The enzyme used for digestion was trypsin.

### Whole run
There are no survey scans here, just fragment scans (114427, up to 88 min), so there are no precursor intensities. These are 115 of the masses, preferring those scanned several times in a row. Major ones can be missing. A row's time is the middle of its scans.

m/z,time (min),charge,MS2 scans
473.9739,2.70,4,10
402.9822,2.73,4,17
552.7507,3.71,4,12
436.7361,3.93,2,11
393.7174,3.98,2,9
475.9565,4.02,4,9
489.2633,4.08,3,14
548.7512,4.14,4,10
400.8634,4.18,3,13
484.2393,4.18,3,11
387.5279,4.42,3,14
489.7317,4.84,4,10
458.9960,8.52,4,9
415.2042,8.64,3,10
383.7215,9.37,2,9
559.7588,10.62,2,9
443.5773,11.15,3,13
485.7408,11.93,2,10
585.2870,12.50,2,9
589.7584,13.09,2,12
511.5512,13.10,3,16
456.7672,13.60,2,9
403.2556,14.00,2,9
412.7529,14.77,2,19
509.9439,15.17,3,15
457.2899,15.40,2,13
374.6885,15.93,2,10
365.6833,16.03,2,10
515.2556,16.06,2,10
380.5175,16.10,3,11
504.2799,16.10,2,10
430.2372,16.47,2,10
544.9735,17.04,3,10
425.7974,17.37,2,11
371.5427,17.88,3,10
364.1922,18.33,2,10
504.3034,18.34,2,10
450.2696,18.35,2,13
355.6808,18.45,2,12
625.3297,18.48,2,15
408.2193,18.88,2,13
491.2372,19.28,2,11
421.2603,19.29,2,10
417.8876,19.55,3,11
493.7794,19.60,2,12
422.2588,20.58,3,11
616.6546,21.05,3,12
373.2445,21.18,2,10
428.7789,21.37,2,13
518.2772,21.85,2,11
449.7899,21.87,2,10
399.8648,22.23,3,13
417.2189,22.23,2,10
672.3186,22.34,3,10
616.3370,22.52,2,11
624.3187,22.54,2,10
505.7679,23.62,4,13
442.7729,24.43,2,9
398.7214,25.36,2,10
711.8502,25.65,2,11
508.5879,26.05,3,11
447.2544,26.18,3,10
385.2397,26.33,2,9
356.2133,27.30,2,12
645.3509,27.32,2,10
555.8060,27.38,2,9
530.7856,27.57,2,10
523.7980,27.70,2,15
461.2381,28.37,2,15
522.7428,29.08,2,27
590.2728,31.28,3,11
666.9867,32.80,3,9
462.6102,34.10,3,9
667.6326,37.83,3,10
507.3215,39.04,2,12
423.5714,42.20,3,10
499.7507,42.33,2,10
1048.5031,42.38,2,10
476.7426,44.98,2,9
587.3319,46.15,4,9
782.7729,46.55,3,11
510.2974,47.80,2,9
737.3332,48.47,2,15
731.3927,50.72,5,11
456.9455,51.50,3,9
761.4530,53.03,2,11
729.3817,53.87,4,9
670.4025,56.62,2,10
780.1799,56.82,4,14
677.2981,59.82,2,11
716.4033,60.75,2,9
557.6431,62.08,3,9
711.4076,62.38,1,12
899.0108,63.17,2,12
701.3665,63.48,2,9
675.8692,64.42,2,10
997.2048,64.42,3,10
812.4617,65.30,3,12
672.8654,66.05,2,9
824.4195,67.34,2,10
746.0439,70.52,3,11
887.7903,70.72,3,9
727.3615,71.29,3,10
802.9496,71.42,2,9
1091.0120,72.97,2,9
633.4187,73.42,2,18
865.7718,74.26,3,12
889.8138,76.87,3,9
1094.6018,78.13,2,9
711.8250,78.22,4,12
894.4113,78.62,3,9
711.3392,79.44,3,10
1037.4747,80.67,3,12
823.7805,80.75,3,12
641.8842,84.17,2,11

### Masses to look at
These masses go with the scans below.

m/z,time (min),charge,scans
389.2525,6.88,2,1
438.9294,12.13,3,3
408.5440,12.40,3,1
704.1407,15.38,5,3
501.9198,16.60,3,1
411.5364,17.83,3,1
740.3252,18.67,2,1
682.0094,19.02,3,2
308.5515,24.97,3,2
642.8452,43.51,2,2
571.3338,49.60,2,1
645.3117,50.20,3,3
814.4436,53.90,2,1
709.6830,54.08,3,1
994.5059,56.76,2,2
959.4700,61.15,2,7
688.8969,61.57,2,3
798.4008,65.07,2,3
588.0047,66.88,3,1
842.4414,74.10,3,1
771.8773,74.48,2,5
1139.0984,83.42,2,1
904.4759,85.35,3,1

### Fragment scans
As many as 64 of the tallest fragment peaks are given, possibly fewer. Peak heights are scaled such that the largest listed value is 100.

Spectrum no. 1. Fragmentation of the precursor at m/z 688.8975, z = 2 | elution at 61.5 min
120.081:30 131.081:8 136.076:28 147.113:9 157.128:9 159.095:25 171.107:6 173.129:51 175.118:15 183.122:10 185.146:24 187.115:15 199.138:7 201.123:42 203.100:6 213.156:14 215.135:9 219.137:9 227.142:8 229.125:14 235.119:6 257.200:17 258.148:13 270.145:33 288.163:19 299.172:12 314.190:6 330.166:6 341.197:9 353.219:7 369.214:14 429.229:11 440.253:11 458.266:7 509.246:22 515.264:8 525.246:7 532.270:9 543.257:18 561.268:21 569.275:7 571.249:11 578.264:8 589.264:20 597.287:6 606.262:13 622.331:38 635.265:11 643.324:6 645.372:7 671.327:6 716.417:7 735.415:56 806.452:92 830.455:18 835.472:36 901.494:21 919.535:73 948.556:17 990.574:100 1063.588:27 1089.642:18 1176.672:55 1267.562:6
Best candidate: SLSVALALINYGR - 99%
Identified fragments: 175.118 [y1]; 509.246 [y4]; 622.331 [y5]; 735.415 [y6]; 806.452 [y7]; 919.535 [y8]; 990.574 [y9]; 1089.642 [y10]; 1176.672 [y11]; 201.123 [b2]; 458.266 [b5]; 270.145 [b3-18]; 369.214 [b4-18]; 440.253 [b5-18]; 173.129 [a2]; 136.076 [Y immonium]

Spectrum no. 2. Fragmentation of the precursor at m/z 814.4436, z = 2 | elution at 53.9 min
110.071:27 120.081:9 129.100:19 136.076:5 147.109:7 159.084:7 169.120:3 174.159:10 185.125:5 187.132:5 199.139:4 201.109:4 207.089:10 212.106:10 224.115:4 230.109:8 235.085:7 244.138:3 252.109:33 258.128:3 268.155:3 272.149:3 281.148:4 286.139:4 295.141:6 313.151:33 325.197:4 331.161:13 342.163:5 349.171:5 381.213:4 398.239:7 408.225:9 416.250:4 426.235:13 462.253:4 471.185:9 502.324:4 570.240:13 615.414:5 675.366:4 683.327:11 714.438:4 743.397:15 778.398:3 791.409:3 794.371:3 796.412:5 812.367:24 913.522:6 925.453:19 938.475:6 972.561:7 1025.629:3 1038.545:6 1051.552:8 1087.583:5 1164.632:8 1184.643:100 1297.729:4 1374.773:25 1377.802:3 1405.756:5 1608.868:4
Best candidate: GTATIPDEEVIEIIK - 99%
Identified fragments: 502.324 [y4]; 615.414 [y5]; 972.561 [y8]; 1087.583 [y9]; 1184.643 [y10]; 1297.729 [y11]; 331.161 [b4]; 212.106 [b3-18]; 313.151 [b4-18]; 426.235 [b5-18]; 570.240 [internal-PDEEV]; 683.327 [internal-PDEEVI]

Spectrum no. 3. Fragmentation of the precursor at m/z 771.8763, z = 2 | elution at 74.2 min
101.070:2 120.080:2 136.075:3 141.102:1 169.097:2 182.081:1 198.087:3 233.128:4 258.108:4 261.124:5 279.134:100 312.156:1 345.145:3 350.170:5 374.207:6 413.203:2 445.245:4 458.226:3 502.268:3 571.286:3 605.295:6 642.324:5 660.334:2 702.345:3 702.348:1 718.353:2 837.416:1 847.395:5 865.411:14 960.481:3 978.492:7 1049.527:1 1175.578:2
Best candidate: QESLFPYLAGSAPY - 99%
Identified fragments: 182.081 [y1]; 279.134 [y2]; 350.170 [y3]; 258.108 [b2]; 458.226 [b4]; 605.295 [b5]; 702.345 [b6]; 865.411 [b7]; 978.492 [b8]; 1049.527 [b9]; 261.124 [y2-18]; 660.334 [y7-18]; 847.395 [b7-18]; 960.481 [b8-18]; 1175.578 [b11-18]; 101.070 [a1]; 837.416 [a7]; 141.102 [internal-AP-28]; 169.097 [internal-AP]; 374.207 [internal-PYL]; 445.245 [internal-SLFP]; 502.268 [internal-PYLAG]; 120.080 [F immonium]; 136.075 [Y immonium]

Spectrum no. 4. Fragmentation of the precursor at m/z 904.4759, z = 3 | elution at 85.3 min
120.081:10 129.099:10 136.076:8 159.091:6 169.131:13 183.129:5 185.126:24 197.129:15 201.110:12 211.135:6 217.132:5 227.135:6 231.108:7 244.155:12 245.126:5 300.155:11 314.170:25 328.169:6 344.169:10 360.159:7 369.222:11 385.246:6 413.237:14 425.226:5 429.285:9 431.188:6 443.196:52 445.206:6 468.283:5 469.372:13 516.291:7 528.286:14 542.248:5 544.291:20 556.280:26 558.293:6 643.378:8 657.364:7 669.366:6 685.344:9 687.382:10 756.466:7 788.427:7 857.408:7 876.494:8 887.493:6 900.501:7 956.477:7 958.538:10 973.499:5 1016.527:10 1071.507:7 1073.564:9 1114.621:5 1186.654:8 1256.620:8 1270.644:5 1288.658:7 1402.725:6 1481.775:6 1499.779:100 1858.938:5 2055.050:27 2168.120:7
Best candidate: LAEVMLPVMDIPSELDAMLVN[Deamidated]GKPK - 95%
Identified fragments: 429.285 [y4]; 643.378 [y6]; 756.466 [y7]; 887.493 [y8]; 958.538 [y9]; 1073.564 [y10]; 1186.654 [y11]; 1402.725 [y13]; 1499.779 [y14]; 1858.938 [y17]; 2055.050 [y19]; 185.126 [b2]; 314.170 [b3]; 413.237 [b4]; 657.364 [b6]; 2168.120 [b20]; 227.135 [y2-17]; 528.286 [y10-18^2+]; 1481.775 [y14-18]; 385.246 [a4]; 197.129 [internal-PV]; 300.155 [internal-AEV]; 328.169 [internal-PVM]; 360.159 [internal-EVM]; 443.196 [internal-PVMD]; 542.248 [internal-PSELD]; 556.280 [internal-PVMDI]

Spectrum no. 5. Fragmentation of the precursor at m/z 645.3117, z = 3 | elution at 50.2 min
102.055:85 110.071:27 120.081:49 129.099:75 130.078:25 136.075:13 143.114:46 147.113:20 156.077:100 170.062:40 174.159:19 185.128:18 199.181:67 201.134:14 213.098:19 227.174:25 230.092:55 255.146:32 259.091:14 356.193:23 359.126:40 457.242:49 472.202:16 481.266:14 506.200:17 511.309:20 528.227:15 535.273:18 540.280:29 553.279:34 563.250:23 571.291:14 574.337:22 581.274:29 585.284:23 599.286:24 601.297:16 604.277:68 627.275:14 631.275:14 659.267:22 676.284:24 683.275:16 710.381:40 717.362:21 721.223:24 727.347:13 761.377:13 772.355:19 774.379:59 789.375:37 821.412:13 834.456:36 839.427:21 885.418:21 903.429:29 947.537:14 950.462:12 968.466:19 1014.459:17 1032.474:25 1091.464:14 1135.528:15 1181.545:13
Best candidate: IINDEFGIEEGLM[Oxidation]TTVH - 99%
Identified fragments: 156.077 [y1]; 255.146 [y2]; 356.193 [y3]; 457.242 [y4]; 604.277 [y5]; 717.362 [y6]; 774.379 [y7]; 903.429 [y8]; 1032.474 [y9]; 227.174 [b2]; 585.284 [b5]; 789.375 [b7]; 540.280 [y5-64]; 710.381 [y7-64]; 839.427 [y8-64]; 968.466 [y9-64]; 772.355 [b7-17]; 199.181 [a2]; 472.202 [internal-INDE]; 102.055 [E immonium]; 110.071 [H immonium]; 120.081 [F immonium]

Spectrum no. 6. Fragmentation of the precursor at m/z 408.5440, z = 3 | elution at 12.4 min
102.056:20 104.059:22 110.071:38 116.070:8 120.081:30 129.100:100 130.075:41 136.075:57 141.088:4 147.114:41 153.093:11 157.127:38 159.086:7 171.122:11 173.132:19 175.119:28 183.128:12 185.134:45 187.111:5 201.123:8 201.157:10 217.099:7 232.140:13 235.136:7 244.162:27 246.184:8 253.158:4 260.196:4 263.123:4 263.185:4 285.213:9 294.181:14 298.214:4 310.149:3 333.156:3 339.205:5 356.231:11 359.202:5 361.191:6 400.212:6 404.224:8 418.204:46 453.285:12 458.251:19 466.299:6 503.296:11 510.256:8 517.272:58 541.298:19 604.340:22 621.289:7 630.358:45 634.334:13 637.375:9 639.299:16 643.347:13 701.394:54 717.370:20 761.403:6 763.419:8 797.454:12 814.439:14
Best candidate: KLNPMESEFK picked at isotope +1 - 90%
Identified fragments: 147.114 [y1]; 294.181 [y2]; 510.256 [y4]; 639.299 [y5]; 356.231 [b3]; 453.285 [b4]; 621.289 [y5-18]; 339.205 [b3-17]; 102.056 [E immonium]; 120.081 [F immonium]

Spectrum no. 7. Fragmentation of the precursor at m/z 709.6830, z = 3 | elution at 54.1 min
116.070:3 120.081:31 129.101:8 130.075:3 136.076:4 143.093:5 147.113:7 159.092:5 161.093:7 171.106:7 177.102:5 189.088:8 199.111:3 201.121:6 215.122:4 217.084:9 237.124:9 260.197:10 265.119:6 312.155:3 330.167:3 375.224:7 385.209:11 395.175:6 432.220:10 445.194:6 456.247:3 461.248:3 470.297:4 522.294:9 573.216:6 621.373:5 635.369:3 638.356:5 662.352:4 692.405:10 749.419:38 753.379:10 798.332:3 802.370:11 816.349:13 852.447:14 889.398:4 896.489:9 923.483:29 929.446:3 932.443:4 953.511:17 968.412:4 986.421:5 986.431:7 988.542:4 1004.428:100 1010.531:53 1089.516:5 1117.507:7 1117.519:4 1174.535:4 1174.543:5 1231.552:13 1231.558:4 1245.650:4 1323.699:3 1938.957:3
Best candidate: STSRPGTDSDIGGFGGLFDLK - 99%
Identified fragments: 147.113 [y1]; 260.197 [y2]; 375.224 [y3]; 522.294 [y4]; 692.405 [y6]; 749.419 [y7]; 896.489 [y8]; 953.511 [y9]; 1010.531 [y10]; 1938.957 [y19]; 189.088 [b2]; 432.220 [b4]; 802.370 [b8]; 889.398 [b9]; 1004.428 [b10]; 1117.507 [b11]; 1174.535 [b12]; 1231.552 [b13]; 129.101 [y1-18]; 986.421 [b10-18]; 161.093 [a2]; 1089.516 [a11]; 217.084 [internal-TD]; 573.216 [internal-PGTDSD]; 120.081 [F immonium]

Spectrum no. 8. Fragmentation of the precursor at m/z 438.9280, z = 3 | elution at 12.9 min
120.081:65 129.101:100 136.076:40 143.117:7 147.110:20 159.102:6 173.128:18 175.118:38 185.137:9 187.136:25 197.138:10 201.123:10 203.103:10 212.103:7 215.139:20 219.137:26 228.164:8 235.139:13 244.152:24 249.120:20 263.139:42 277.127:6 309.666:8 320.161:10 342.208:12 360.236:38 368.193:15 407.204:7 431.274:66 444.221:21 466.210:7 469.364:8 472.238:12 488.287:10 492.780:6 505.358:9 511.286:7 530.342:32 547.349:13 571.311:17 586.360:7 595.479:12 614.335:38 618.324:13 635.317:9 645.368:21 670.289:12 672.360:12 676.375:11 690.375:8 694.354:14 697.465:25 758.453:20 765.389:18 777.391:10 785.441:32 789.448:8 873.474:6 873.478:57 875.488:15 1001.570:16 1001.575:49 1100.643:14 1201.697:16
Best candidate: LTVKDLDVAGKR - 99%
Identified fragments: 175.118 [y1]; 360.236 [y3]; 431.274 [y4]; 530.342 [y5]; 645.368 [y6]; 758.453 [y7]; 873.478 [y8]; 1001.575 [y9]; 1100.643 [y10]; 1201.697 [y11]; 215.139 [b2]; 785.441 [b7]; 492.780 [y9-17^2+]; 472.238 [internal-KDLD]

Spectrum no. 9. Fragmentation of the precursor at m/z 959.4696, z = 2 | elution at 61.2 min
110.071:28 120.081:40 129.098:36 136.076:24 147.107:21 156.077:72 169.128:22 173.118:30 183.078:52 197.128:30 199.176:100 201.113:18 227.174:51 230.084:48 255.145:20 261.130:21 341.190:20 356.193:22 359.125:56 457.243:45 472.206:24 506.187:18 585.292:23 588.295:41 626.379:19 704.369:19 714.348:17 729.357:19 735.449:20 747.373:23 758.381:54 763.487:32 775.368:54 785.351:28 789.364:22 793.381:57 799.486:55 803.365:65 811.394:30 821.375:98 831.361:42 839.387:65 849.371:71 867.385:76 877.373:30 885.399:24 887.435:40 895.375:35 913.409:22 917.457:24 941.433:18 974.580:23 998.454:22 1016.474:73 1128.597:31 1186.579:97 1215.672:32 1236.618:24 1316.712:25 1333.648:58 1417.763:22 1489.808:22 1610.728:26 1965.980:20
Relative to scan 5, the neutral mass is about 15.99 Da lighter. Shared peaks include scan 5's b2, b5, b7, y1, y2, y3 and y4. Shifted by that mass: scan 5's y7 to 758.381, y8 to 887.435, y9 to 1016.474.
Best candidate: IINDEFGIEEGLMTTVH - 99%
Identified fragments: 156.077 [y1]; 255.145 [y2]; 356.193 [y3]; 457.243 [y4]; 758.381 [y7]; 887.435 [y8]; 1016.474 [y9]; 1186.579 [y11]; 1333.648 [y12]; 227.174 [b2]; 585.292 [b5]; 789.364 [b7]; 998.454 [y9-18]; 714.348 [b6-18]; 472.206 [internal-INDE]; 506.187 [internal-NDEF]; 110.071 [H immonium]; 120.081 [F immonium]

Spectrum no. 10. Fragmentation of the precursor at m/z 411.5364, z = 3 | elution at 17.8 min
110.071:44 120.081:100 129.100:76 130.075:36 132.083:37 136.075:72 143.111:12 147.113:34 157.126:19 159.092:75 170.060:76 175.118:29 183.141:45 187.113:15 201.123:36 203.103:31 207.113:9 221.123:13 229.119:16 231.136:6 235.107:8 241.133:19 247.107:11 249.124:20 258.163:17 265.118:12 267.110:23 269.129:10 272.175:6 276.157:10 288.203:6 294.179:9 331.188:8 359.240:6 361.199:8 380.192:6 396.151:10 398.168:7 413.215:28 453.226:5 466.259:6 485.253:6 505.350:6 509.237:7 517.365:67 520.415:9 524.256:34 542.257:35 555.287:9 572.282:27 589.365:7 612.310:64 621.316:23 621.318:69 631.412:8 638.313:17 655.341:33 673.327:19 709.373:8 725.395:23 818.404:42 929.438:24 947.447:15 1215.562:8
Best candidate: WVEYLEHEK - 99%
Identified fragments: 147.113 [y1]; 276.157 [y2]; 413.215 [y3]; 207.113 [y3^2+]; 542.257 [y4]; 655.341 [y5]; 818.404 [y6]; 947.447 [y7]; 638.313 [y5-17]; 929.438 [y7-18]; 258.163 [a2]; 380.192 [internal-LEH]; 396.151 [internal-EHE]; 509.237 [internal-LEHE]; 110.071 [H immonium]; 136.075 [Y immonium]; 159.092 [W immonium]

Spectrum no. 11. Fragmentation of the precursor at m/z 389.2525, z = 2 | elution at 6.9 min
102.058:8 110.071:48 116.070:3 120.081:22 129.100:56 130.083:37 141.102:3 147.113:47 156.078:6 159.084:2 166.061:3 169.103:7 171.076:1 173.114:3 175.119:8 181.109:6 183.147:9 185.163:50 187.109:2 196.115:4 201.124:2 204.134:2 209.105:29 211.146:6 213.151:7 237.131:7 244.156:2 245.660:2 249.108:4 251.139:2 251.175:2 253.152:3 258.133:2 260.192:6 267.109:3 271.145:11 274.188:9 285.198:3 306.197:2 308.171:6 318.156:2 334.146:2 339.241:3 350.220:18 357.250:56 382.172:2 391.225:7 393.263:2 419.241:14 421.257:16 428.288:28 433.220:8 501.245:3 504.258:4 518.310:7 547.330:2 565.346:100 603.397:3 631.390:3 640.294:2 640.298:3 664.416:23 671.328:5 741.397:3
Best candidate: VHIAPLK - 45% or VHLAPLK - 45%
Identified fragments under the best match: 147.113 [y1]; 357.250 [y3]; 428.288 [y4]; 237.131 [b2]; 350.220 [b3]; 421.257 [b4]; 518.310 [b5]; 631.390 [b6]; 339.241 [y3-18]; 393.263 [a4]; 603.397 [a6]; 419.241 [internal-HIAP]; 110.071 [H immonium]

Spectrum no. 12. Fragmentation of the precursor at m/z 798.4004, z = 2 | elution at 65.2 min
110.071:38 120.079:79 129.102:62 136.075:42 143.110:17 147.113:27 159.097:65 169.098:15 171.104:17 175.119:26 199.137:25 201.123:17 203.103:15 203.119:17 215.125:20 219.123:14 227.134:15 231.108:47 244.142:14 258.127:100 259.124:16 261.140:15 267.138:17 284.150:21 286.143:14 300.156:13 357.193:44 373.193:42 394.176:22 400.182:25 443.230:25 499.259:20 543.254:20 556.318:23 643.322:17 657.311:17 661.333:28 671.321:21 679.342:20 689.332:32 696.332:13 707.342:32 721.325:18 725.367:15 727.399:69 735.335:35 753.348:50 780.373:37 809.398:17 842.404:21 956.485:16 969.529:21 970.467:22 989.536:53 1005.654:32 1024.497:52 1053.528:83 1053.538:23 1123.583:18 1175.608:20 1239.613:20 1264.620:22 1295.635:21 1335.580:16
Best candidate: WAVWPFETM[Oxidation]VVSK - 99%
Identified fragments: 147.113 [y1]; 809.398 [y7]; 956.485 [y8]; 1053.528 [y9]; 1239.613 [y10]; 258.127 [b2]; 357.193 [b3]; 129.102 [y1-18]; 989.536 [y9-64]; 1175.608 [y10-64]; 661.333 [y11-17^2+]; 721.325 [internal-PFETM[Oxidation]V]; 120.079 [F immonium]

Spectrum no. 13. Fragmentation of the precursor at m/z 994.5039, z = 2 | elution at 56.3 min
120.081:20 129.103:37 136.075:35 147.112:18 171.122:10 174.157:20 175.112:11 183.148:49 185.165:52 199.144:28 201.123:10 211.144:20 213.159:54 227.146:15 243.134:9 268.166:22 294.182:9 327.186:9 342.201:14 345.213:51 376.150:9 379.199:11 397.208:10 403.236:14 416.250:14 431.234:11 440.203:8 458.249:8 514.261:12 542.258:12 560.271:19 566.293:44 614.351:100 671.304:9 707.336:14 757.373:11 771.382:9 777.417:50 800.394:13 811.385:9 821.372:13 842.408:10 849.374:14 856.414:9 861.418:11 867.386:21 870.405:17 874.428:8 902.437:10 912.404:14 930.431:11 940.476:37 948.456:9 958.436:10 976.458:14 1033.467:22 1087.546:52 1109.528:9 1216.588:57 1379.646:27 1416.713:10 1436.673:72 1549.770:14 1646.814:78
Best candidate: VLEPLGYEFYYPTAPTK - 99%
Identified fragments: 147.112 [y1]; 345.213 [y3]; 416.250 [y4]; 614.351 [y6]; 777.417 [y7]; 940.476 [y8]; 1087.546 [y9]; 1216.588 [y10]; 1379.646 [y11]; 1436.673 [y12]; 1549.770 [y13]; 1646.814 [y14]; 213.159 [b2]; 342.201 [b3]; 129.103 [y1-18]; 185.165 [a2]; 183.148 [internal-PL-28]; 211.144 [internal-PL]; 243.134 [internal-LE]; 268.166 [internal-PLG]; 397.208 [internal-EPLG]; 560.271 [internal-PLGYE]; 707.336 [internal-PLGYEF]; 120.081 [F immonium]; 136.075 [Y immonium]

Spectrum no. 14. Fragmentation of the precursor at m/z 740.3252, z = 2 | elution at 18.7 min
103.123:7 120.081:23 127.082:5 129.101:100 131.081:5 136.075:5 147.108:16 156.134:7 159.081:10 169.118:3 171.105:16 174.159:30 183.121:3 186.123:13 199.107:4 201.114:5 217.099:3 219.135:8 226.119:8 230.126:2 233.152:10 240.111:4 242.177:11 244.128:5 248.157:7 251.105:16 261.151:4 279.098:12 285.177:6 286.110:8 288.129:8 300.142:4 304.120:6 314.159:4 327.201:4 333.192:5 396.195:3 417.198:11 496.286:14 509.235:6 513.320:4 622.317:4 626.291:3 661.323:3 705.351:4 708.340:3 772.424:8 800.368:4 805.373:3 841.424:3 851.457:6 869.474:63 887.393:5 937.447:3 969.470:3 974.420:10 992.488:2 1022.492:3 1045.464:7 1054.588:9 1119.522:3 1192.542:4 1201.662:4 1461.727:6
Best candidate: SAEFASSSSSMNFK - 90%
Identified fragments: 626.291 [y5]; 800.368 [y7]; 887.393 [y8]; 974.420 [y9]; 1045.464 [y10]; 1192.542 [y11]; 129.101 [y1-18]; 131.081 [a2]; 120.081 [F immonium]

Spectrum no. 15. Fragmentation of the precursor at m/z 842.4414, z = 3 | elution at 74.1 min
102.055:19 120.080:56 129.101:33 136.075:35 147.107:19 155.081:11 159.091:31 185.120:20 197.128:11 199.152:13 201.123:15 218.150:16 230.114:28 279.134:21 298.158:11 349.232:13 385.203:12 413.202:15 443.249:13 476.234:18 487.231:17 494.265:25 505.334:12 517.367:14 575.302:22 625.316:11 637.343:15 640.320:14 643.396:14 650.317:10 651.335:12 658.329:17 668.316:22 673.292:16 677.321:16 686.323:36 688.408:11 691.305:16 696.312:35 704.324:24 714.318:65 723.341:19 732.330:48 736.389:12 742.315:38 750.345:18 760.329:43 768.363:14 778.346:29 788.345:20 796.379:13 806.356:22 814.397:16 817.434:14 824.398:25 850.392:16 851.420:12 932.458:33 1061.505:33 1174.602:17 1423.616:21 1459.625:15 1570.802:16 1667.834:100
Best candidate: LGIDVSVATPPGIELEDEIVEEAK picked at isotope +2 - 90%
Identified fragments: 218.150 [y2]; 476.234 [y4]; 575.302 [y5]; 817.434 [y7]; 932.458 [y8]; 1061.505 [y9]; 1174.602 [y10]; 1570.802 [y14]; 1667.834 [y15]; 129.101 [y1-18]; 201.123 [y2-17]; 102.055 [E immonium]

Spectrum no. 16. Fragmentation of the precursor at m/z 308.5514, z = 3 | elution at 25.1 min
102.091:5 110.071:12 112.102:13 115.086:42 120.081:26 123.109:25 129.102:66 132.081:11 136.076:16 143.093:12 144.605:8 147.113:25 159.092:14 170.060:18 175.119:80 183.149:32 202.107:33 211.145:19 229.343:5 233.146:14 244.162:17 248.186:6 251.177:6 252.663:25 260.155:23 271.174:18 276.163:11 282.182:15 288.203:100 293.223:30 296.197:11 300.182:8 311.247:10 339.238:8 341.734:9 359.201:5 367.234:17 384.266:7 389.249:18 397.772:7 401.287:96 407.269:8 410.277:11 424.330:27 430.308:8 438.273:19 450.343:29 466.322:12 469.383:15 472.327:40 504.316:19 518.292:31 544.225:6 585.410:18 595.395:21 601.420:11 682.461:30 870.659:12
Best candidate: LKPLALIR - 99%
Identified fragments: 175.119 [y1]; 288.203 [y2]; 144.605 [y2^2+]; 401.287 [y3]; 472.327 [y4]; 585.410 [y5]; 682.461 [y6]; 341.734 [y6^2+]; 339.238 [b3]; 271.174 [y2-17]; 311.247 [a3]; 282.182 [internal-PLA]; 410.277 [internal-KPLA]

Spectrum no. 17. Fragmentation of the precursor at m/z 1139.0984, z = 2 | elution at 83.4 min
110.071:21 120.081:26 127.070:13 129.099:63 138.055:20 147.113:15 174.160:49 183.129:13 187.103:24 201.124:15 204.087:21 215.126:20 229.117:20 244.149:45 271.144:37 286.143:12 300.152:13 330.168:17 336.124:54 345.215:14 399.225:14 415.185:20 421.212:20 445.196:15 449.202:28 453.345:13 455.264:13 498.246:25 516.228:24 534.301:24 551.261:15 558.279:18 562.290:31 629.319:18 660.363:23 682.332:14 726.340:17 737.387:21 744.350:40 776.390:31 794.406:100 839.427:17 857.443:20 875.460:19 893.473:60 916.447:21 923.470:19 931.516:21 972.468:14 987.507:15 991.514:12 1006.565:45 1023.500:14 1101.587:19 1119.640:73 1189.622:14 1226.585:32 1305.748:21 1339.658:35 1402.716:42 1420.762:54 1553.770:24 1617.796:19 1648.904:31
Best candidate: ADLDTLDIDSVLLVGGTSFTPK - 99%
Identified fragments: 147.113 [y1]; 345.215 [y3]; 737.387 [y7]; 794.406 [y8]; 893.473 [y9]; 1006.565 [y10]; 1119.640 [y11]; 1305.748 [y13]; 1420.762 [y14]; 1648.904 [y16]; 300.152 [b3]; 415.185 [b4]; 516.228 [b5]; 629.319 [b6]; 744.350 [b7]; 857.443 [b8]; 972.468 [b9]; 562.290 [y5-17]; 776.390 [y8-18]; 875.460 [y9-18]; 726.340 [b7-18]; 839.427 [b8-18]; 330.168 [internal-LDT]; 445.196 [internal-DLDT]; 120.081 [F immonium]

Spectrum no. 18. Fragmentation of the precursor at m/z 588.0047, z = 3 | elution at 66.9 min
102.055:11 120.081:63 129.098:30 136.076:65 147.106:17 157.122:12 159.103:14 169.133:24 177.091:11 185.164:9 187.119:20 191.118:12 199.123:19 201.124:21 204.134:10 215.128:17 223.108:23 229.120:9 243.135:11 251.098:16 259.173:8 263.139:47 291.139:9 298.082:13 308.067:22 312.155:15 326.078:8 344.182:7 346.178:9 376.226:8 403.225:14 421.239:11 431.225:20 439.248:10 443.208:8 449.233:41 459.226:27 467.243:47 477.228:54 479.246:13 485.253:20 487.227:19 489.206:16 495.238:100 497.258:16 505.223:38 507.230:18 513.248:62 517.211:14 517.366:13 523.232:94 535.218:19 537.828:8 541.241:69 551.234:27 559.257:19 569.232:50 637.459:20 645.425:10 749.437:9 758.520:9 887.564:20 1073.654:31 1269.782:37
Best candidate: YSLEPVSVELSKLLGK - 85% or other - 15%
Identified fragments: 204.134 [y2]; 645.425 [y6]; 758.520 [y7]; 887.564 [y8]; 1073.654 [y10]; 1269.782 [y12]; 251.098 [b2]; 346.178 [b3-18]; 223.108 [a2]; 102.055 [E immonium]; 136.076 [Y immonium]

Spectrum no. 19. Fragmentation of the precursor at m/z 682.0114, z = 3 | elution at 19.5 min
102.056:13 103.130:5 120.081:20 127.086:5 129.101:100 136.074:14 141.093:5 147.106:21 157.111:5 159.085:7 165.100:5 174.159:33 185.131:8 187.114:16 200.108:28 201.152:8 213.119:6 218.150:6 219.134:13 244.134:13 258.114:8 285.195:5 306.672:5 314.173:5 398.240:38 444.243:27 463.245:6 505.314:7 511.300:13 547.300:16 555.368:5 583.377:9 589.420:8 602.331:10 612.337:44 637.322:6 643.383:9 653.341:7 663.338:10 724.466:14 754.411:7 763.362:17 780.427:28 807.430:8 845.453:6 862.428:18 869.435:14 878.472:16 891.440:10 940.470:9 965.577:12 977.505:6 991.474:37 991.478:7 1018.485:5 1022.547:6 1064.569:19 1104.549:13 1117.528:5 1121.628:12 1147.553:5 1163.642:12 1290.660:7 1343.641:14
Best candidate: KYVDEQVELADAAPAPEAK - 99%
Identified fragments: 218.150 [y2]; 444.243 [y4]; 612.337 [y6]; 306.672 [y6^2+]; 754.411 [y8]; 869.435 [y9]; 940.470 [y10]; 763.362 [b6]; 862.428 [b7]; 991.474 [b8]; 1104.549 [b9]; 129.101 [y1-18]; 187.114 [b3-18^2+]; 1343.641 [b12-18]; 314.173 [internal-ELA]; 102.056 [E immonium]; 136.074 [Y immonium]

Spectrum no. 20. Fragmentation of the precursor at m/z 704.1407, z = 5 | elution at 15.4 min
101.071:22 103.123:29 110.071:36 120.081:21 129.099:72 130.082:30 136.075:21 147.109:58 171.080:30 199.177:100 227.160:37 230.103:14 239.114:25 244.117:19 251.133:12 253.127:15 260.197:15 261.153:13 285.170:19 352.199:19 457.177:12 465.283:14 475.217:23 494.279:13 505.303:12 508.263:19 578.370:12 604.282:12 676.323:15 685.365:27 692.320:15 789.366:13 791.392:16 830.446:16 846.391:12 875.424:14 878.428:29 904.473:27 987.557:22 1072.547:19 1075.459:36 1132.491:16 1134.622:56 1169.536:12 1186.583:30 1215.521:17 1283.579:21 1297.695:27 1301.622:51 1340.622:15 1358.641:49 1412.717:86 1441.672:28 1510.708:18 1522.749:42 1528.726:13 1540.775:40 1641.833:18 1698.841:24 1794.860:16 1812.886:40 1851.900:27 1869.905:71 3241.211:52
Best candidate: LITHIHDGQGNDGTSTGGGGTQDYFQRPTSGTLK - 99%
Identified fragments: 260.197 [y2]; 505.303 [y5]; 352.199 [y7^2+]; 987.557 [y9]; 494.279 [y9^2+]; 1134.622 [y10]; 1297.695 [y11]; 1412.717 [y12]; 1540.775 [y13]; 1641.833 [y14]; 1698.841 [y15]; 878.428 [y16^2+]; 1812.886 [y17]; 1869.905 [y18]; 465.283 [b4]; 578.370 [b5]; 830.446 [b7]; 508.263 [b9^2+]; 1072.547 [b10]; 1186.583 [b11]; 1301.622 [b12]; 1358.641 [b13]; 1522.749 [y13-18]; 1794.860 [y17-18]; 1851.900 [y18-18]; 1340.622 [b13-18]; 1441.672 [b14-18]; 1528.726 [b15-18]; 199.177 [a2]; 239.114 [internal-TH]; 101.071 [Q immonium]; 110.071 [H immonium]; 120.081 [F immonium]; 136.075 [Y immonium]

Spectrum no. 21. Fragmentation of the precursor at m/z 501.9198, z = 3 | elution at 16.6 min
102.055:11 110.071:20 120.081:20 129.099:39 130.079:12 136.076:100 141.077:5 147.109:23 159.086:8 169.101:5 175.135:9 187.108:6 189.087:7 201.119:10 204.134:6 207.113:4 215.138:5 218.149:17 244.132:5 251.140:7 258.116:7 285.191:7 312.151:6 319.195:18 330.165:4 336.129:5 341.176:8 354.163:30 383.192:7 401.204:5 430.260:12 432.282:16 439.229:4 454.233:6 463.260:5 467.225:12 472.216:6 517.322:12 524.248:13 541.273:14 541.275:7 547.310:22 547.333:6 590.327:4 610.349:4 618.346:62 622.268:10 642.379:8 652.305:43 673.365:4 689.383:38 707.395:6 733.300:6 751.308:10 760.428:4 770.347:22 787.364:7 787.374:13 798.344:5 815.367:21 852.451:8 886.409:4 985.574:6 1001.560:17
Best candidate: SEHLGQYAADLTAK - 99%
Identified fragments: 218.149 [y2]; 319.195 [y3]; 432.282 [y4]; 547.310 [y5]; 618.346 [y6]; 689.383 [y7]; 852.451 [y8]; 467.225 [b4]; 524.248 [b5]; 652.305 [b6]; 815.367 [b7]; 886.409 [b8]; 336.129 [b3-18]; 798.344 [b7-17]; 189.087 [a2]; 439.229 [a4]; 787.374 [a7]; 215.138 [internal-LT]; 330.165 [internal-DLT]; 401.204 [internal-ADLT]; 102.055 [E immonium]; 110.071 [H immonium]; 136.076 [Y immonium]

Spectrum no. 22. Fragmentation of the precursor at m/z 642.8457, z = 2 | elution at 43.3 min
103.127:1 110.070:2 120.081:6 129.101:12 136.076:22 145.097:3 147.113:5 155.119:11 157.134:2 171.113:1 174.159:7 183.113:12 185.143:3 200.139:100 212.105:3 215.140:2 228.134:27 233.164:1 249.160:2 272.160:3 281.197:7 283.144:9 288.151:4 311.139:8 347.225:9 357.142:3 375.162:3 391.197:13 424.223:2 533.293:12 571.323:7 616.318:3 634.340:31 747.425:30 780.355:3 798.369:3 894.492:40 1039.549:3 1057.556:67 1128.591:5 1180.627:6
Best candidate: NIYFITGESIK - 99%
Identified fragments: 147.113 [y1]; 347.225 [y3]; 533.293 [y5]; 634.340 [y6]; 747.425 [y7]; 894.492 [y8]; 1057.556 [y9]; 228.134 [b2]; 391.197 [b3]; 129.101 [y1-18]; 1039.549 [y9-18]; 200.139 [a2]; 215.140 [internal-IT]; 272.160 [internal-ITG]; 283.144 [internal-YF-28]; 311.139 [internal-YF]; 424.223 [internal-IYF]; 120.081 [F immonium]; 136.076 [Y immonium]

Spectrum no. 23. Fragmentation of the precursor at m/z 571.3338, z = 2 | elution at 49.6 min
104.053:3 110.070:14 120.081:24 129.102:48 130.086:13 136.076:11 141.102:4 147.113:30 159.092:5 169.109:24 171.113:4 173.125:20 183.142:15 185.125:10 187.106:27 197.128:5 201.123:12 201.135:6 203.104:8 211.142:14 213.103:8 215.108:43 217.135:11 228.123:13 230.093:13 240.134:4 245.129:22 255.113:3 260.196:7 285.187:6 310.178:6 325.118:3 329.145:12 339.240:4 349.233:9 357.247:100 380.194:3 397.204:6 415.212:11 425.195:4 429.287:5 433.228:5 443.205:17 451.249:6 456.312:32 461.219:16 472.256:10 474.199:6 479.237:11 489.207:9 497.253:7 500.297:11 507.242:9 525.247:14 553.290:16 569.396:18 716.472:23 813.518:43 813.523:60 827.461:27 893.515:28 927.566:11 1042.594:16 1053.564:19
Best candidate: VDNPFIVPLK - 99%
Identified fragments: 147.113 [y1]; 260.196 [y2]; 357.247 [y3]; 456.312 [y4]; 569.396 [y5]; 716.472 [y6]; 813.523 [y7]; 927.566 [y8]; 1042.594 [y9]; 329.145 [b3]; 129.102 [y1-18]; 130.086 [y1-17]; 339.240 [y3-18]; 187.106 [a2]; 472.256 [internal-NPFI]; 474.199 [internal-DNPF]; 120.081 [F immonium]

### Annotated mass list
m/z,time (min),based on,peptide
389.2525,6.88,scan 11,VHIAPLK (I or L uncertain)
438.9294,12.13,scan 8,LTVKDLDVAGKR
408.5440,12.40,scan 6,KLNPMESEFK picked at isotope +1
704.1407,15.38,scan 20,LITHIHDGQGNDGTSTGGGGTQDYFQRPTSGTLK
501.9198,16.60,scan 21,SEHLGQYAADLTAK
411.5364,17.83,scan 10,WVEYLEHEK
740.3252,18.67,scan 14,SAEFASSSSSMNFK
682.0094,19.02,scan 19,KYVDEQVELADAAPAPEAK
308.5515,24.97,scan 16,LKPLALIR
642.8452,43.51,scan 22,NIYFITGESIK
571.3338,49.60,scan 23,VDNPFIVPLK
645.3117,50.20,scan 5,IINDEFGIEEGLM[Oxidation]TTVH
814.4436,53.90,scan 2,GTATIPDEEVIEIIK
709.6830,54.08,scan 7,STSRPGTDSDIGGFGGLFDLK
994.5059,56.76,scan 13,VLEPLGYEFYYPTAPTK
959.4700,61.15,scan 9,IINDEFGIEEGLMTTVH
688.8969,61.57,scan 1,SLSVALALINYGR
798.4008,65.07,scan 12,WAVWPFETM[Oxidation]VVSK
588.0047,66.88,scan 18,YSLEPVSVELSKLLGK
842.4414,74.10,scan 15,LGIDVSVATPPGIELEDEIVEEAK picked at isotope +2
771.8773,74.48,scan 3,QESLFPYLAGSAPY
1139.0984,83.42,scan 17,ADLDTLDIDSVLLVGGTSFTPK
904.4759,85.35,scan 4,LAEVMLPVMDIPSELDAMLVN[Deamidated]GKPK